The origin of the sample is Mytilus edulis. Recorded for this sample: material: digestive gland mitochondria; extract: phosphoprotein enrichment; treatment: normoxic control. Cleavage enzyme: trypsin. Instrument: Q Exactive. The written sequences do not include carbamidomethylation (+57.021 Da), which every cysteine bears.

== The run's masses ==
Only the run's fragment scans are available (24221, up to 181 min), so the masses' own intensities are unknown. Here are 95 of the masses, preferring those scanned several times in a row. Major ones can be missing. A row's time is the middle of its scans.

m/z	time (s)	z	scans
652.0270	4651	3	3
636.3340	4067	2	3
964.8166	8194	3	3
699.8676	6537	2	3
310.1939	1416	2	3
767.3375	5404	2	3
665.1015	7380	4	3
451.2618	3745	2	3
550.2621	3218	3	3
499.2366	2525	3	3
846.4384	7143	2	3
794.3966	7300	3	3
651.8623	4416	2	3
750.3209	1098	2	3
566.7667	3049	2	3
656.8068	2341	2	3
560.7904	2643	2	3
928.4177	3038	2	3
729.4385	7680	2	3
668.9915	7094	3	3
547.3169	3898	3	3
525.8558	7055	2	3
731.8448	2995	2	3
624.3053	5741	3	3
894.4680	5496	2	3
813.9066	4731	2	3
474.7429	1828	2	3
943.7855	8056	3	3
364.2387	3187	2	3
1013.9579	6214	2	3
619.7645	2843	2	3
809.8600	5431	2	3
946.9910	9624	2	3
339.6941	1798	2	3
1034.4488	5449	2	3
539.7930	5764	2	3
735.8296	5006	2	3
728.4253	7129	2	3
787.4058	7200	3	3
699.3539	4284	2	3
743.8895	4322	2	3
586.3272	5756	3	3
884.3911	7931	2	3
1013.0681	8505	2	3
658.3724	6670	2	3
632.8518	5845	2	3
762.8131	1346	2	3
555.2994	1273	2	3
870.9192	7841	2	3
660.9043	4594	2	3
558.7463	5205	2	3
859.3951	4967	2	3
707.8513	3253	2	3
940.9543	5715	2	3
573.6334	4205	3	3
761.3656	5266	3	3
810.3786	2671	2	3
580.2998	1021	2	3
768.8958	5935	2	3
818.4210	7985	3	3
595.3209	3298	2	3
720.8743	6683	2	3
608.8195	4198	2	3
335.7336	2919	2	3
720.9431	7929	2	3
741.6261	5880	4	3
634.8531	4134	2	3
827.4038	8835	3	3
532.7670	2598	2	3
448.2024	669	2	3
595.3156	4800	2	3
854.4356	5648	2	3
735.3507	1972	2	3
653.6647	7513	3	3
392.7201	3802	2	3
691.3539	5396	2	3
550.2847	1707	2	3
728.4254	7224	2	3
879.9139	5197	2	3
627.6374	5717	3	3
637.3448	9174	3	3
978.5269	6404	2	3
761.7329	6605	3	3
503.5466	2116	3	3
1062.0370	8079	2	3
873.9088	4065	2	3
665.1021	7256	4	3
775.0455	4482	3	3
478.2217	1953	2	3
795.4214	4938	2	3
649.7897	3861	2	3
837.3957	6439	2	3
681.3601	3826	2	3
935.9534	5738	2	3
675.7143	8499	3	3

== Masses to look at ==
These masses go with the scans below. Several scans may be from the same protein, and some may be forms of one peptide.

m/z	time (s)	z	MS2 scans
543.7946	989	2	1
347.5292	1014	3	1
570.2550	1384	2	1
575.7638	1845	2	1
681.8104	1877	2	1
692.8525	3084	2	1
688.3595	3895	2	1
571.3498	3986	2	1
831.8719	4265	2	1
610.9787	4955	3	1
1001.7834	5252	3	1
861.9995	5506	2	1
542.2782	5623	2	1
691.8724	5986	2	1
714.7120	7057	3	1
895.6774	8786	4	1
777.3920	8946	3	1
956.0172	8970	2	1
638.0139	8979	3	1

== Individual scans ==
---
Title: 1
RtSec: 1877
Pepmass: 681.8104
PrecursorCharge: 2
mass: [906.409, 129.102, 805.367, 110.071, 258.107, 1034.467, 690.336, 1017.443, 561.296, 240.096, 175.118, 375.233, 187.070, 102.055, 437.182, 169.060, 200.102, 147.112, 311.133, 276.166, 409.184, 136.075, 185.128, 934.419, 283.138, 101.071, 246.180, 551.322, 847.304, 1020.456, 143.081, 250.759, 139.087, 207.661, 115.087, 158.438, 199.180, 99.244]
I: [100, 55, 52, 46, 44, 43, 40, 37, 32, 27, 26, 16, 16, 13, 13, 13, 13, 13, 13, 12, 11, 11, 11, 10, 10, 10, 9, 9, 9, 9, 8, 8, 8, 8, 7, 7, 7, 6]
Ion assignments: Q immonium (101.071); a1+ (102.055); internal AA-CO (115.087); internal AA (143.081); b2-H2O+ (169.060); y1+ (175.118); b2+ (187.070); internal AQ (200.102); b3-H2O+ (240.096); b3+ (258.107); y2+ (276.166); b4-H2O+ (311.133); y3+ (375.233); y5+ (561.296); y6+ (690.336); y7+ (805.367); y8+ (906.409); y9-NH3+ (1017.443); y9+ (1034.467)
Peptide: EGAAQTDEADVTR - 99%

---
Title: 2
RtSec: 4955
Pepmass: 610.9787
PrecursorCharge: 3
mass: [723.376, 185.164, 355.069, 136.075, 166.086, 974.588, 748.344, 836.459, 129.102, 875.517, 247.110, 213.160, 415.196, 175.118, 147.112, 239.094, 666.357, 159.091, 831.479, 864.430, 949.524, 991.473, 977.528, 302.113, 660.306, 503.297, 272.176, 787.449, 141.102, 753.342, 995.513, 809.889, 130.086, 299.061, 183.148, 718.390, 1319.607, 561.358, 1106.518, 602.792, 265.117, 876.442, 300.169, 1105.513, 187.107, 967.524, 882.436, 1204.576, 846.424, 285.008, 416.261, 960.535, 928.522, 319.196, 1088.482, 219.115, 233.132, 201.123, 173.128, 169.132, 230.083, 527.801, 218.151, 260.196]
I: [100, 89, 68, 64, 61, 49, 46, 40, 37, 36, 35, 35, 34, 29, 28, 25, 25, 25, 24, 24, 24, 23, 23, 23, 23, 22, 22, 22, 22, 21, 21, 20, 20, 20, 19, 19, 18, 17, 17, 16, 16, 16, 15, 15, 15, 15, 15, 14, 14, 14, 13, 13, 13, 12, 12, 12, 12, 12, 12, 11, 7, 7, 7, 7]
Ion assignments: y1-H2O+ (129.102); y1-NH3+ (130.086); y1+ (147.112); W immonium (159.091); a2+ (185.164); y2-NH3+ (201.123); b2+ (213.160); y2+ (218.151); y3+ (319.196); internal LWD (415.196); y11++ (602.792); y12++ (660.306); y7+ (748.344); y13++ (753.342); y14++ (809.889); y8+ (876.442); y9+ (991.473); y10-NH3+ (1088.482); y10+ (1105.513); y10+ isotope (1106.518); y11+ (1204.576); y12+ (1319.607)
Peptide: LVLWDVNDKGNEETAK - 99%

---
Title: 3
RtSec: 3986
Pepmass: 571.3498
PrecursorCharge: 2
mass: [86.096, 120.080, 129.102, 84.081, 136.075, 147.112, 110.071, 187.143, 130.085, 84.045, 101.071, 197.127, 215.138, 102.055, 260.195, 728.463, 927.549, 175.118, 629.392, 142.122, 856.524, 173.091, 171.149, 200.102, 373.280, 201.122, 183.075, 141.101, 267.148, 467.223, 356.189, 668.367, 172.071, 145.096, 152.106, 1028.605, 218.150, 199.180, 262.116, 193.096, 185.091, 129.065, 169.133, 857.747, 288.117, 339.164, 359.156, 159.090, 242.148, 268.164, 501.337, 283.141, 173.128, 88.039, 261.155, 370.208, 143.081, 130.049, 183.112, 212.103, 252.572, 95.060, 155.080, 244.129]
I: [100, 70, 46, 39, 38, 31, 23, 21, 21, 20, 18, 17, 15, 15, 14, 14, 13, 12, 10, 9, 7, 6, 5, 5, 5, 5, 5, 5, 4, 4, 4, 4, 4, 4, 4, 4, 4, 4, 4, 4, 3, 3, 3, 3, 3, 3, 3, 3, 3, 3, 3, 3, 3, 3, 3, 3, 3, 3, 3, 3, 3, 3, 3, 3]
Ion assignments: Q-NH3 immonium (84.045); K-NH3 immonium (84.081); L/I immonium (86.096); Q immonium (101.071); y1-H2O+ (129.102); y1-NH3+ (130.085); y1+ (147.112); a2+ (187.143); b2-H2O+ (197.127); b2+ (215.138); y2+ (260.195); b3-H2O+ (268.164); internal QVQ (356.189); internal QQL (370.208); y3+ (373.280); y4+ (501.337); y5+ (629.392); y6+ (728.463); y7+ (856.524); y9+ (1028.605)
Peptide: LTAQVQQLIK - 99%

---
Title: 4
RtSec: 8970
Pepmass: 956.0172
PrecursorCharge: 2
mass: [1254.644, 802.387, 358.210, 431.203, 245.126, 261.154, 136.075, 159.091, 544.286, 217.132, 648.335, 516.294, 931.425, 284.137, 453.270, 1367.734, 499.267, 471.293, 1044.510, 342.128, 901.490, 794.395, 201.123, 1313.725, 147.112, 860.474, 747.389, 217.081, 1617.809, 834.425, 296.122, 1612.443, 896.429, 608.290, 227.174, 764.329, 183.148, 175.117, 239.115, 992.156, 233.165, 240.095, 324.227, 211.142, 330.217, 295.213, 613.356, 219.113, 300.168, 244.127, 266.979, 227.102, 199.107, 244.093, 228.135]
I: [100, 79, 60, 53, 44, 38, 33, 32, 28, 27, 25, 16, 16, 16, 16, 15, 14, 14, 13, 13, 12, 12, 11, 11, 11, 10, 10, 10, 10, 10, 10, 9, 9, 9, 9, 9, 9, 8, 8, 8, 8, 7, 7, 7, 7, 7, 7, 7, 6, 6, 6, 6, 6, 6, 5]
Ion assignments: y1+ (147.112); W immonium (159.091); internal LP-CO (183.148); internal EP-CO (199.107); internal TV (201.123); internal LP (211.142); internal DT (217.081); internal PF-CO (217.132); internal EP (227.102); internal IL (227.174); y2-NH3+ (244.127); internal PF (245.126); y2+ (261.154); b2+ (284.137); internal ILP (324.227); internal PED (342.128); internal PFI (358.210); b3+ (431.203); internal PILE (453.270); internal PFIL (471.293); a4+ (516.294); b4+ (544.286); y7+ (802.387); y8+ (931.425); y9+ (1044.510); y11+ (1254.644); y12+ (1367.734)
Peptide: WPFILPILEPEDTVNK - 99%

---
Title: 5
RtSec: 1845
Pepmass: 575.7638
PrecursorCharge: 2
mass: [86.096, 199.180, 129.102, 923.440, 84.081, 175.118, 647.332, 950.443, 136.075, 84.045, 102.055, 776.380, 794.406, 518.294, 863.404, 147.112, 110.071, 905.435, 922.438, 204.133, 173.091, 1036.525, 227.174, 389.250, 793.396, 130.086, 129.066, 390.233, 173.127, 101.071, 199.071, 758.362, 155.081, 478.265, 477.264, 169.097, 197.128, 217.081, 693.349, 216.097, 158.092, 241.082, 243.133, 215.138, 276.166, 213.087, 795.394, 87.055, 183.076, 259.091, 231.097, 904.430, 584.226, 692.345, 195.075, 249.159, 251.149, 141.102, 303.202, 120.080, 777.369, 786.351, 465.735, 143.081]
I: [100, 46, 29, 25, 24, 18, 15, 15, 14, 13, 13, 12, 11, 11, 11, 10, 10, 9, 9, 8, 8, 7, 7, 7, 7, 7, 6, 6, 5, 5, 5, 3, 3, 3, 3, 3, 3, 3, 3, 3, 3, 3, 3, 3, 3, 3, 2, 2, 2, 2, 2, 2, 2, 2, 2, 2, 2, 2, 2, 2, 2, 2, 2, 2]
Ion assignments: E-H2O immonium (84.045); L/I immonium (86.096); a1+ (102.055); y1-NH3+ (158.092); a2+ (173.091); y1+ (175.118); b2-H2O+ (183.076); y2+ (276.166); y3+ (389.250); y4+ (518.294); y5+ (647.332); y6-H2O+ (758.362); y6+ (776.380); y7+ (863.404); y8+ (950.443)
Peptide: EASSEEELTR - 99%

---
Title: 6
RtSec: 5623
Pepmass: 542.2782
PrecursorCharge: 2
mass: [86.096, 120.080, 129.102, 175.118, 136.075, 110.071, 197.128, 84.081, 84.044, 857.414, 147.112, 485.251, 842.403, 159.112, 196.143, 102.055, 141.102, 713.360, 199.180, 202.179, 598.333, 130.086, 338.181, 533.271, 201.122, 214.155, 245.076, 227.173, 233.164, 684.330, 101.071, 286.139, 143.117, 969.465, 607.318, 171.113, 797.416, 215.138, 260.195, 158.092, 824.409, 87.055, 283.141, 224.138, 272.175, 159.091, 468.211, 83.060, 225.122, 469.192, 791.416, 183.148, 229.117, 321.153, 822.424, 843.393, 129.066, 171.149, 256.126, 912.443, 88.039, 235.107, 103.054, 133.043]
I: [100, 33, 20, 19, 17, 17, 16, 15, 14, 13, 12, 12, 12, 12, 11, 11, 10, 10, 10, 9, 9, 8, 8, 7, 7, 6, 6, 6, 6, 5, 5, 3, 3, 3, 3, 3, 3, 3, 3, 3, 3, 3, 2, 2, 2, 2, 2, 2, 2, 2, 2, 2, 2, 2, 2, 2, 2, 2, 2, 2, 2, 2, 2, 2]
Ion assignments: E-H2O immonium (84.044); L/I immonium (86.096); D immonium (88.039); a1+ (101.071); E immonium (102.055); F immonium (120.080); Y immonium (136.075); y1-NH3+ (158.092); y1+ (175.118); internal DI-CO (201.122); a2+ (214.155); b2-H2O+ (224.138); b2-NH3+ (225.122); internal DI (229.117); internal ED (245.076); y2-NH3+ (321.153); y2+ (338.181); b4-H2O+ (468.211); b4-NH3+ (469.192); y3+ (485.251); prec-H2O++ (533.271); y4+ (598.333); y5+ (713.360); y6+ (842.403)
Peptide: QLEDIFYR - 99%

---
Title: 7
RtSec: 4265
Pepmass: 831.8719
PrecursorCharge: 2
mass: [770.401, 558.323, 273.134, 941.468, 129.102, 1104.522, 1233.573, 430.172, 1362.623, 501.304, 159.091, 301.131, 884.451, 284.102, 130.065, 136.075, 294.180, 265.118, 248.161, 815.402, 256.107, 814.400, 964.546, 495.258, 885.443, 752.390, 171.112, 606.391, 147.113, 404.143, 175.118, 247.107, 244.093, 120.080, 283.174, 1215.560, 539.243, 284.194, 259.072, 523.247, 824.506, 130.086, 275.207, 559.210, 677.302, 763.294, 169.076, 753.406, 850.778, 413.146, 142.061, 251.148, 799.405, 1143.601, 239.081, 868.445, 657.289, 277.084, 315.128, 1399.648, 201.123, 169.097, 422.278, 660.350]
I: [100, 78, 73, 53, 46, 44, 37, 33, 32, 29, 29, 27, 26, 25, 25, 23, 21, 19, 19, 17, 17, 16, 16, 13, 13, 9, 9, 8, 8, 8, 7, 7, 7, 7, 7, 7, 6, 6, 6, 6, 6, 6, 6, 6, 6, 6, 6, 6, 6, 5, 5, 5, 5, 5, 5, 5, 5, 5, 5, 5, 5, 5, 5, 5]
Ion assignments: y1-H2O+ (129.102); y1-NH3+ (130.086); Y immonium (136.075); y1+ (147.113); W immonium (159.091); internal VT (201.123); y2+ (248.161); a2+ (273.134); b2-NH3+ (284.102); b2+ (301.131); b3-NH3+ (413.146); b3+ (430.172); y5+ (501.304); internal PDGPGV (523.247); y6+ (558.323); b4+ (559.210); y8-H2O+ (752.390); y8+ (770.401); y9+ (884.451); y10+ (941.468); y11+ (1104.522); y12-H2O+ (1215.560); y12+ (1233.573); y13+ (1362.623)
Peptide: NWEEYGNPDGPGVTK - 99%

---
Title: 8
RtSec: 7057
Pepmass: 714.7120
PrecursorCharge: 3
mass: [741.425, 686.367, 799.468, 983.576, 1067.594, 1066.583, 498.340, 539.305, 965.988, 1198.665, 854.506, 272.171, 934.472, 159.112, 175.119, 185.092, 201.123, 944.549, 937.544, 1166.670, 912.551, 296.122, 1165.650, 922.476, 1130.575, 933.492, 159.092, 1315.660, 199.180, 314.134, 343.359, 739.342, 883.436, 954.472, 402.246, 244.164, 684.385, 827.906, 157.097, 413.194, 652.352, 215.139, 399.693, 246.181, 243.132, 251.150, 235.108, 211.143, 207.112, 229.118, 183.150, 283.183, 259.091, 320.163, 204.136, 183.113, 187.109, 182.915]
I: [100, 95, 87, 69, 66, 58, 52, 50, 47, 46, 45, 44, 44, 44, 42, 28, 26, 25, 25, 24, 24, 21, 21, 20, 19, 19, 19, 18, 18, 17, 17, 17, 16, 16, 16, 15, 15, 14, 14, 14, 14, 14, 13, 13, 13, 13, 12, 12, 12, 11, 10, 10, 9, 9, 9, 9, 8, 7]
Ion assignments: W immonium (159.092); a2+ (159.112); y1+ (175.119); b2+ (187.109); internal PSE-H2O (296.122); internal PSE (314.134); y3+ (402.246); internal FHQ (413.194); y4+ (539.305); y5+ (686.367); y6+ (799.468); y7+ (912.551); b17++ (934.472); y8+ (983.576); y10+ (1198.665)
Peptide: SVPSEWGSISQALIFHQVR picked at isotope +1 - 99%

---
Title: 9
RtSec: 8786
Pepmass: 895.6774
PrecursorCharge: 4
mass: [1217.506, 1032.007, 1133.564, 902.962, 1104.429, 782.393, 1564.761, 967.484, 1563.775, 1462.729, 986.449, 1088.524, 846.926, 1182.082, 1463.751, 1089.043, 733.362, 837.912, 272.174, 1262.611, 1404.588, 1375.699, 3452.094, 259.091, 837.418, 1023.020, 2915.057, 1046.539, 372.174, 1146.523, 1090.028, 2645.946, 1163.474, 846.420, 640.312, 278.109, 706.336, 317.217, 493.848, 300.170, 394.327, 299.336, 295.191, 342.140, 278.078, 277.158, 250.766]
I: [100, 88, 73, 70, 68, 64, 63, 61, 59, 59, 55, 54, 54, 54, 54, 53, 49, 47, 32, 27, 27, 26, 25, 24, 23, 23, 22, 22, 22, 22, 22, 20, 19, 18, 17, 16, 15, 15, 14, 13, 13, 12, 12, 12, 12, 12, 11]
Ion assignments: -
Peptide: unidentified

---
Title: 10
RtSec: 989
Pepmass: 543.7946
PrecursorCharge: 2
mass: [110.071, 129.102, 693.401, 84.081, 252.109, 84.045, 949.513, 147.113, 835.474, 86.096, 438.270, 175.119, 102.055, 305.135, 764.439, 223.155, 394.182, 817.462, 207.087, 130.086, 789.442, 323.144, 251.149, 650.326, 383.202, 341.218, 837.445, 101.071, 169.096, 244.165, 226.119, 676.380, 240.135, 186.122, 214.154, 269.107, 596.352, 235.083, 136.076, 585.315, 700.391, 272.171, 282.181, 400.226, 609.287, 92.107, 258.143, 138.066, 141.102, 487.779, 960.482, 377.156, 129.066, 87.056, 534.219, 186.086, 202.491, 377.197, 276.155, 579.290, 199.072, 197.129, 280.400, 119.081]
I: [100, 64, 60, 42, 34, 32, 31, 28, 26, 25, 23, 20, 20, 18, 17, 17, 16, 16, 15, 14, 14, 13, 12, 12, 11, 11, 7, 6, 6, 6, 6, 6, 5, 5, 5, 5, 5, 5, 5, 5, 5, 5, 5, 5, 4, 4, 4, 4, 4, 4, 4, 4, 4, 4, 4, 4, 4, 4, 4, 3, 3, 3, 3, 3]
Ion assignments: Q-NH3 immonium (84.045); N immonium (87.056); Q immonium (101.071); H immonium (110.071); internal AP-CO (141.102); internal AP (169.096); y1+ (175.119); internal NA (186.086); internal PV (197.129); internal PQ (226.119); b2-NH3+ (235.083); internal AAP (240.135); b2+ (252.109); b3-H2O+ (305.135); b3+ (323.144); b4-NH3+ (377.156); y3-NH3+ (383.202); b4+ (394.182); y3+ (400.226); y5+ (596.352); y6-NH3+ (676.380); y6+ (693.401); y7+ (764.439); y8+ (835.474); y9+ (949.513)
Peptide: HNAAPPVPQR - 99%

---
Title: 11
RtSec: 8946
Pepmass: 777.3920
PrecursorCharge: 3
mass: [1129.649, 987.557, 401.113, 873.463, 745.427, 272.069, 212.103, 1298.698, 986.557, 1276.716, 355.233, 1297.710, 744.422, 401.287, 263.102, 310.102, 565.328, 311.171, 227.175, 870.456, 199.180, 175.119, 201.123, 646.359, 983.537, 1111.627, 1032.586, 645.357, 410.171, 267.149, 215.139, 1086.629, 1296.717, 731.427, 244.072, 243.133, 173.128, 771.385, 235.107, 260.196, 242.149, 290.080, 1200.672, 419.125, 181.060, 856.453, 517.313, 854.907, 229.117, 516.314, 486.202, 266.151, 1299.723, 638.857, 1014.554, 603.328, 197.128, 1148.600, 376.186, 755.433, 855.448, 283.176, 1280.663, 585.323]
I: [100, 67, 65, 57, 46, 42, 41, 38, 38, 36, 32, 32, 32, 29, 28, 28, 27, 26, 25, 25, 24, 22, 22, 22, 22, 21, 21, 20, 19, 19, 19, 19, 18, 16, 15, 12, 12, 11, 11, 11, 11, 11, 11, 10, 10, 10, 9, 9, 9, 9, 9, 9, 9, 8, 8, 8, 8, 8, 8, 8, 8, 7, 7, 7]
Ion assignments: y2+ (260.196); b2-H2O+ (272.069); b2+ (290.080); internal IDF (376.186); b3-H2O+ (401.113); internal DFF (410.171); b3+ (419.125); y10++ (565.328); y5-H2O+ (585.323); y5+ (603.328); y11++ (638.857); y6+ (731.427); prec-H2O+++ (771.385); y9+ (1032.586); y10-H2O+ (1111.627); y10+ (1129.649); y11+ (1276.716)
Peptide: ECEIIDFFFPSTLKDEVLK - 90%
Probable second peptide in the scan: LLQILESAYPNVLEVEDLIR (3+, m/z 776.44): y1+ (175.119); b2+ (227.175); b3+ (355.233); y3+ (401.287); y4+ (516.314); y5+ (645.357); y6+ (744.422); y7+ (873.463); y11+ (1296.717)

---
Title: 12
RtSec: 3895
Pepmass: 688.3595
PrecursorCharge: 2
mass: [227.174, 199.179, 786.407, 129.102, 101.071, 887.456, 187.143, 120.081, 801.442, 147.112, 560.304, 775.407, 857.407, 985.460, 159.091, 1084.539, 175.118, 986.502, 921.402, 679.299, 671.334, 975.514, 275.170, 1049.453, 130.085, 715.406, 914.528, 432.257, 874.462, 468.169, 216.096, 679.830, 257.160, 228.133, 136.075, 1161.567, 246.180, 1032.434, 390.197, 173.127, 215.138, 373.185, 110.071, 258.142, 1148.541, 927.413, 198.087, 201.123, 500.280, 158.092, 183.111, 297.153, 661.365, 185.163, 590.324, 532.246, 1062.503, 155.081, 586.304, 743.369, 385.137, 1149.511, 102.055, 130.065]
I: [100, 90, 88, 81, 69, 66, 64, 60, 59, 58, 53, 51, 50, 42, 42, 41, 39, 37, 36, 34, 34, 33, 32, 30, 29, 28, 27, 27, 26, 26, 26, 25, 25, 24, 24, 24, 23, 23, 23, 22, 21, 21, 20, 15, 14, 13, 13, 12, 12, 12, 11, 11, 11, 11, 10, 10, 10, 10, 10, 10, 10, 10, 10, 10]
Ion assignments: Q immonium (101.071); y1-H2O+ (129.102); y1-NH3+ (130.085); y1+ (147.112); y2-H2O+ (257.160); y2-NH3+ (258.142); y2+ (275.170); b3-H2O+ (297.153); y3+ (390.197); y5+ (560.304); y10-H2O++ (586.304); b6-NH3+ (671.334); y7+ (801.442); y8+ (914.528); b10-NH3+ (1084.539)
Peptide: VSQM[+15.9949]IIQGLDQK - 90%

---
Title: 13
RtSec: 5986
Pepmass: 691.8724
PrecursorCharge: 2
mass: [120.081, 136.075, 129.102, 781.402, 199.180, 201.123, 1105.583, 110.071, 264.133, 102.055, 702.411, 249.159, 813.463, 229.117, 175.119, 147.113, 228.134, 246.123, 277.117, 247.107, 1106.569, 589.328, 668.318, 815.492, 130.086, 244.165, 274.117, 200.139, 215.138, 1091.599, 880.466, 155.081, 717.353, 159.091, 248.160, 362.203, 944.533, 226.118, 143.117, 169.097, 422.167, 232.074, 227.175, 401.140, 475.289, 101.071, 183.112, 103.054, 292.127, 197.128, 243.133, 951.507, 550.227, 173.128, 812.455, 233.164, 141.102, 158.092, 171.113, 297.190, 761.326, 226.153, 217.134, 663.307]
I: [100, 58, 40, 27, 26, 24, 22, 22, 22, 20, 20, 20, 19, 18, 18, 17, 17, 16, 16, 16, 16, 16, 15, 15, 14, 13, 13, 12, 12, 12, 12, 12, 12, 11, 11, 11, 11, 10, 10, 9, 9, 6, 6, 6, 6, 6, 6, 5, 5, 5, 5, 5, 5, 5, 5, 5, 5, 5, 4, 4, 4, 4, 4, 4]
Ion assignments: a1+ (101.071); E immonium (102.055); F immonium (120.081); y1-H2O+ (129.102); y1-NH3+ (130.086); Y immonium (136.075); y1+ (147.113); y2+ (248.160); a2+ (264.133); b2-H2O+ (274.117); b2+ (292.127); y3+ (362.203); b3-NH3+ (422.167); y4+ (475.289); b4-H2O+ (550.227); y5+ (589.328); b5-H2O+ (663.307); y6+ (702.411); y7+ (815.492); y8+ (944.533); y9+ (1091.599)
Peptide: QYFEIININTK - 99%

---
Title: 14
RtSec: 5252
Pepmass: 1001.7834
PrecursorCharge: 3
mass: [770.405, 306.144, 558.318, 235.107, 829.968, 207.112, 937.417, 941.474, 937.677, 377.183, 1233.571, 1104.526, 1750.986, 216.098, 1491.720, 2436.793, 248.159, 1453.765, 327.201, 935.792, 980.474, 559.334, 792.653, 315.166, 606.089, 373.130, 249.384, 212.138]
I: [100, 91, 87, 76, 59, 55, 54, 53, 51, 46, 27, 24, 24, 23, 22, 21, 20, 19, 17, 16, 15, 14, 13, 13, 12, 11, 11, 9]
Ion assignments: a2+ (207.112); b2+ (235.107); y2+ (248.159); b3+ (306.144); b4+ (377.183); y6+ (558.318); y8+ (770.405); y10+ (941.474); y11+ (1104.526); y12+ (1233.571)
Peptide: AYAALTDEETM[+15.9949]KNWEEYGNPDGPGVTK picked at isotope +1 - 75%; else AYAALTDEETMKNW[+15.9949]EEYGNPDGPGVTK picked at isotope +1 - 5%; else AYAALTDEETM[+15.9949]KN[+0.9840]WEEYGNPDGPGVTK - 5%

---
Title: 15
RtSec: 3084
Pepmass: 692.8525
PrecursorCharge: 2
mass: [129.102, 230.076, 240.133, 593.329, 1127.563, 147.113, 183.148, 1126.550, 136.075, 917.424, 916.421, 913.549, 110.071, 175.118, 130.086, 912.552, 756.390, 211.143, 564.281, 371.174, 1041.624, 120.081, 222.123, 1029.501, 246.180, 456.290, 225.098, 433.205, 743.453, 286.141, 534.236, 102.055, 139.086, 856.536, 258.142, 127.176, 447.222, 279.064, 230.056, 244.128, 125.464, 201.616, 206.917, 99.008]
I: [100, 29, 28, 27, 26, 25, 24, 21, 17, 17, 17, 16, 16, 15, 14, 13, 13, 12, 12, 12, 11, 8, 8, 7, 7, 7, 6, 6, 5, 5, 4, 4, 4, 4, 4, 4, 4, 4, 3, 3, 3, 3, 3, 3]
Ion assignments: a1+ (102.055); y1-H2O+ (129.102); y1-NH3+ (130.086); Y immonium (136.075); y1+ (147.113); b2-H2O+ (240.133); y2+ (246.180); b2+ (258.142); internal PLC (371.174); internal PYSV (447.222); internal PLCY (534.236); y5+ (593.329); y6+ (756.390); y7+ (916.421); y7+ isotope (917.424); y8+ (1029.501); y9+ (1126.550); y9+ isotope (1127.563)
Peptide: EKPLCYPYSVK picked at isotope +1 - 99%

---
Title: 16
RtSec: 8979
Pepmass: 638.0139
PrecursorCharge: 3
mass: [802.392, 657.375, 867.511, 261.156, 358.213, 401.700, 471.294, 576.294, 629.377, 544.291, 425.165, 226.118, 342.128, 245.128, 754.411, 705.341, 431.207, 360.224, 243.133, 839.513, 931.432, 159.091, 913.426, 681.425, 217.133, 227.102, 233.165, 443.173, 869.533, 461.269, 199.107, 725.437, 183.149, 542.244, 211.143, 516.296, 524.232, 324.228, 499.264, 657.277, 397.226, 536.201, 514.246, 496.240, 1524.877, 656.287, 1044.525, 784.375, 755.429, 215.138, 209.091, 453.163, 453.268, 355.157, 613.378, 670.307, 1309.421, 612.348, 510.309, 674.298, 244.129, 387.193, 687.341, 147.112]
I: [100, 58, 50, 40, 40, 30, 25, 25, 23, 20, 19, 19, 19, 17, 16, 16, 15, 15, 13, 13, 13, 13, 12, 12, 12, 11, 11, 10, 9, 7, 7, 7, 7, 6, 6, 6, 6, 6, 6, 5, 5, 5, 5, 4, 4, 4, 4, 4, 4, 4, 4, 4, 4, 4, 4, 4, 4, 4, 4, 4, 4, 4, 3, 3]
Ion assignments: y1+ (147.112); W immonium (159.091); internal LP-CO (183.149); internal EP-CO (199.107); internal EP-H2O (209.091); internal LP (211.143); internal LE-CO (215.138); internal PF-CO (217.133); internal EP (227.102); internal LE (243.133); y2-NH3+ (244.129); internal PF (245.128); y2+ (261.156); internal ILP (324.228); internal PED (342.128); internal PFI (358.213); y3+ (360.224); y7++ (401.700); b3+ (431.207); internal PEDT (443.173); internal PILE (453.268); y4+ (461.269); internal PFIL (471.294); y9-NH3++ (514.246); a4+ (516.296); internal PEDTV (542.244); b4+ (544.291); y5+ (576.294); a5+ (629.377); internal PEDTVN (656.287); b5+ (657.375); y6+ (705.341); y7-H2O+ (784.375); y7+ (802.392); a7+ (839.513); b7+ (867.511); y8-H2O+ (913.426); y8+ (931.432); y9+ (1044.525)
Peptide: WPFILPILEPEDTVNK picked at isotope +1 - 99%

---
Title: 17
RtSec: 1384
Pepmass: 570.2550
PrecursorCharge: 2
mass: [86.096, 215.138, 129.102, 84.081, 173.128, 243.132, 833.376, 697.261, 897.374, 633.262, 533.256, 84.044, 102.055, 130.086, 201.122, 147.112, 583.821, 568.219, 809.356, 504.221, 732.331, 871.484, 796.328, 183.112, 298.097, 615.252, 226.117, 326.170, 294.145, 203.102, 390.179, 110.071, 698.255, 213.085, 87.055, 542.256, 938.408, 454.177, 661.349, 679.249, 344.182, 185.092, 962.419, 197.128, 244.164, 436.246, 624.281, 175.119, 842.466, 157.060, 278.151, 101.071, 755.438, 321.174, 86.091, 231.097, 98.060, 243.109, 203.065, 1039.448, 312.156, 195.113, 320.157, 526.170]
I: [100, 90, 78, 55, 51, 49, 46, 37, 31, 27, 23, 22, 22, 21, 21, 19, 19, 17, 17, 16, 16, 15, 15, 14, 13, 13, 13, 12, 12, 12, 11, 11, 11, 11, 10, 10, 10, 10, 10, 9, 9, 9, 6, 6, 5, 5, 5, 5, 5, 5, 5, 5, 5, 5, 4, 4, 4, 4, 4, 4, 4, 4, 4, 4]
Ion assignments: E-H2O immonium (84.044); K-NH3 immonium (84.081); L/I immonium (86.096); N immonium (87.055); E immonium (102.055); y1-H2O+ (129.102); y1-NH3+ (130.086); y1+ (147.112); a2+ (215.138); b2+ (243.132); y2+ (294.145); b3-H2O+ (326.170); b3+ (344.182); y3-CH4SO+ (390.179); y3+ (454.177); y4-CH4SO+ (504.221); y4+ (568.219); y5-CH4SO+ (633.262); y5-H2O+ (679.249); y5+ (697.261); y6-CH4SO+ (732.331); y6+ (796.328); y7-CH4SO+ (833.376); y7+ (897.374); y8-CH4SO+ (962.419)
Peptide: LETVENCM[+15.9949]K - 99%

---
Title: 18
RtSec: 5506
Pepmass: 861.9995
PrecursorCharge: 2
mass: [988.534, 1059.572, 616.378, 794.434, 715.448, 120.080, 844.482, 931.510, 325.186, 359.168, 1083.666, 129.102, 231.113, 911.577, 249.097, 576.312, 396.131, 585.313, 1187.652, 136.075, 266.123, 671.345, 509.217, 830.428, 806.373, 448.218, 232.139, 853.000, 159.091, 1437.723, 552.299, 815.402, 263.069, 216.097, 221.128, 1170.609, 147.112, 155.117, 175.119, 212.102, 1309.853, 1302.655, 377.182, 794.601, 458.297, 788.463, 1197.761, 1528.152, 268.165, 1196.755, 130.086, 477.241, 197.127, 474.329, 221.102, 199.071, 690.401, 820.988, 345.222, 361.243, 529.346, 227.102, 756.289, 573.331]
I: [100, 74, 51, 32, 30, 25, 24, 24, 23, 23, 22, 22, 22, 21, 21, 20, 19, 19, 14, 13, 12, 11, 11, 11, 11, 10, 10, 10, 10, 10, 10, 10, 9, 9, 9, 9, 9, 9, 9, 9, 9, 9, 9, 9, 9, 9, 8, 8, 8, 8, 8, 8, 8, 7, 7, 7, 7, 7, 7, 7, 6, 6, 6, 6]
Ion assignments: y1-H2O+ (129.102); y1-NH3+ (130.086); y1+ (147.112); b2-NH3+ (249.097); b2+ (266.123); y3+ (361.243); b3-NH3+ (396.131); y4+ (474.329); b4-NH3+ (509.217); b14++ (788.463); prec-NH3++ (853.000); y8+ (911.577); y10+ (1083.666); y11+ (1196.755); y11+ isotope (1197.761); y12+ (1309.853)
Peptide: QHM[+15.9949]LITAPVQILTLK picked at isotope +1 - 95%

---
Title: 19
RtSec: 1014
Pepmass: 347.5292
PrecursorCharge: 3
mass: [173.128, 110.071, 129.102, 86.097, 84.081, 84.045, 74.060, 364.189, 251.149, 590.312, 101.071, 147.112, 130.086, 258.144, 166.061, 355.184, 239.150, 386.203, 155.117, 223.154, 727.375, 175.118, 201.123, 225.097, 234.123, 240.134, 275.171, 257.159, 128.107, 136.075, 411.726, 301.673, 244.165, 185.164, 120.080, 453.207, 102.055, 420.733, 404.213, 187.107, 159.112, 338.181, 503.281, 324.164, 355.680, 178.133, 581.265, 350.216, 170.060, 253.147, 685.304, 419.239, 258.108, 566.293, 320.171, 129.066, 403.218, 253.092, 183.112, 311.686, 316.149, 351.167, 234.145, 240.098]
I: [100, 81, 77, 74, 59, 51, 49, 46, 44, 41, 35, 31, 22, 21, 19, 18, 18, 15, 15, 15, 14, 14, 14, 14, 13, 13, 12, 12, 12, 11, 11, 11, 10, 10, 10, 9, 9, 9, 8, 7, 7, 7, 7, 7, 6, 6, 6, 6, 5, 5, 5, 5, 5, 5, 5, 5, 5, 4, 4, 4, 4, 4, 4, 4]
Ion assignments: y1++ (74.060); E-H2O immonium (84.045); K-NH3 immonium (84.081); L/I immonium (86.097); Q immonium (101.071); E immonium (102.055); H immonium (110.071); y1-H2O+ (129.102); y1-NH3+ (130.086); y1+ (147.112); internal SV-CO (159.112); a2+ (173.128); b2-H2O+ (183.112); internal SV (187.107); b2+ (201.123); internal LH-CO (223.154); internal HS (225.097); internal EQ-H2O (240.098); internal LH (251.149); y2-H2O+ (257.159); internal EQ (258.108); y2-NH3+ (258.144); y2+ (275.171); internal SVE (316.149); internal LHS-H2O (320.171); internal HSV (324.164); internal LHS (338.181); internal VLH (350.216); y6-H2O++ (355.184); y6-NH3++ (355.680); y6++ (364.189); y3-H2O+ (386.203); y3+ (404.213); y7-H2O++ (411.726); y7++ (420.733); internal HSVE (453.207); y4+ (503.281); y5+ (590.312); y6+ (727.375)
Peptide: TVLHSVEQK - 99%

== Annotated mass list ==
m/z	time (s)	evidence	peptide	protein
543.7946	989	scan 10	HNAAPPVPQR	Insulin-like peptide receptor,Discoidin domain-containing receptor 2 (A0A8S3TYT1)
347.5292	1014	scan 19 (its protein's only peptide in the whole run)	TVLHSVEQK	ITSN (A0A8S3VCP9) (rests on one peptide)
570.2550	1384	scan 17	LETVENCM[+15.9949]K	SEC63 (A0A8S3V030)
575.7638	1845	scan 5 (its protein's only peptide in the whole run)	EASSEEELTR	Transmembrane protein 98 (A0A8S3RD38) (rests on one peptide)
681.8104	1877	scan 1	EGAAQTDEADVTR	Uncharacterized protein (A0A8S3QMZ4)
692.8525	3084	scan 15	EKPLCYPYSVK picked at isotope +1	SEC63 (A0A8S3V030)
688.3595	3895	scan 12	VSQM[+15.9949]IIQGLDQK	SEC63 (A0A8S3V030)
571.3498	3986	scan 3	LTAQVQQLIK	Uncharacterized protein (A0A8S3QMZ4)
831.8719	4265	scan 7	NWEEYGNPDGPGVTK	SEC63 (A0A8S3V030)
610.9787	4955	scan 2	LVLWDVNDKGNEETAK	Uncharacterized protein (A0A8S3SCU9)
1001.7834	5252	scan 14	AYAALTDEETM[+15.9949]KNWEEYGNPDGPGVTK picked at isotope +1 (modification uncertain)	SEC63 (A0A8S3V030)
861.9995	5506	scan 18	QHM[+15.9949]LITAPVQILTLK picked at isotope +1	SEC63 (A0A8S3V030)
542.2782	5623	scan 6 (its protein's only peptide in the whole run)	QLEDIFYR	PLD3_4 (A0A8S3TNL2) (rests on one peptide)
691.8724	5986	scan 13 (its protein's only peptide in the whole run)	QYFEIININTK	Uncharacterized protein (A0A8S3Q6Z5) (rests on one peptide)
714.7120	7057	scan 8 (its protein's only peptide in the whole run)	SVPSEWGSISQALIFHQVR picked at isotope +1	Solute carrier family 12 member 9 (A0A8S3UWA3) (rests on one peptide)
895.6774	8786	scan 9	unknown	-
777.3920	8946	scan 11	ECEIIDFFFPSTLKDEVLK	Small ribosomal subunit protein uS5 (A0A8S3TRQ2)
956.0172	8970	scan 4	WPFILPILEPEDTVNK	Uncharacterized protein (A0A8S3SCU9)
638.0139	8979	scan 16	WPFILPILEPEDTVNK picked at isotope +1	Uncharacterized protein (A0A8S3SCU9)

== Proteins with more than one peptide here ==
- Scans 1 and 3: 2 peptides of Uncharacterized protein (MEDL_10855, A0A8S3QMZ4). These scans cover residues 71-80 and 175-187 of its 388 residues.
- Scans 2, 4 and 16: 2 peptides of Uncharacterized protein (MEDL_32230, A0A8S3SCU9). These scans cover residues 80-95 and 249-264 of its 321 residues.
- Scans 7, 12, 14, 15, 17 and 18: 6 peptides of SEC63 (MEDL_59990, A0A8S3V030). These scans cover residues 149-175, 291-301, 368-388 and 671-685 of its 765 residues.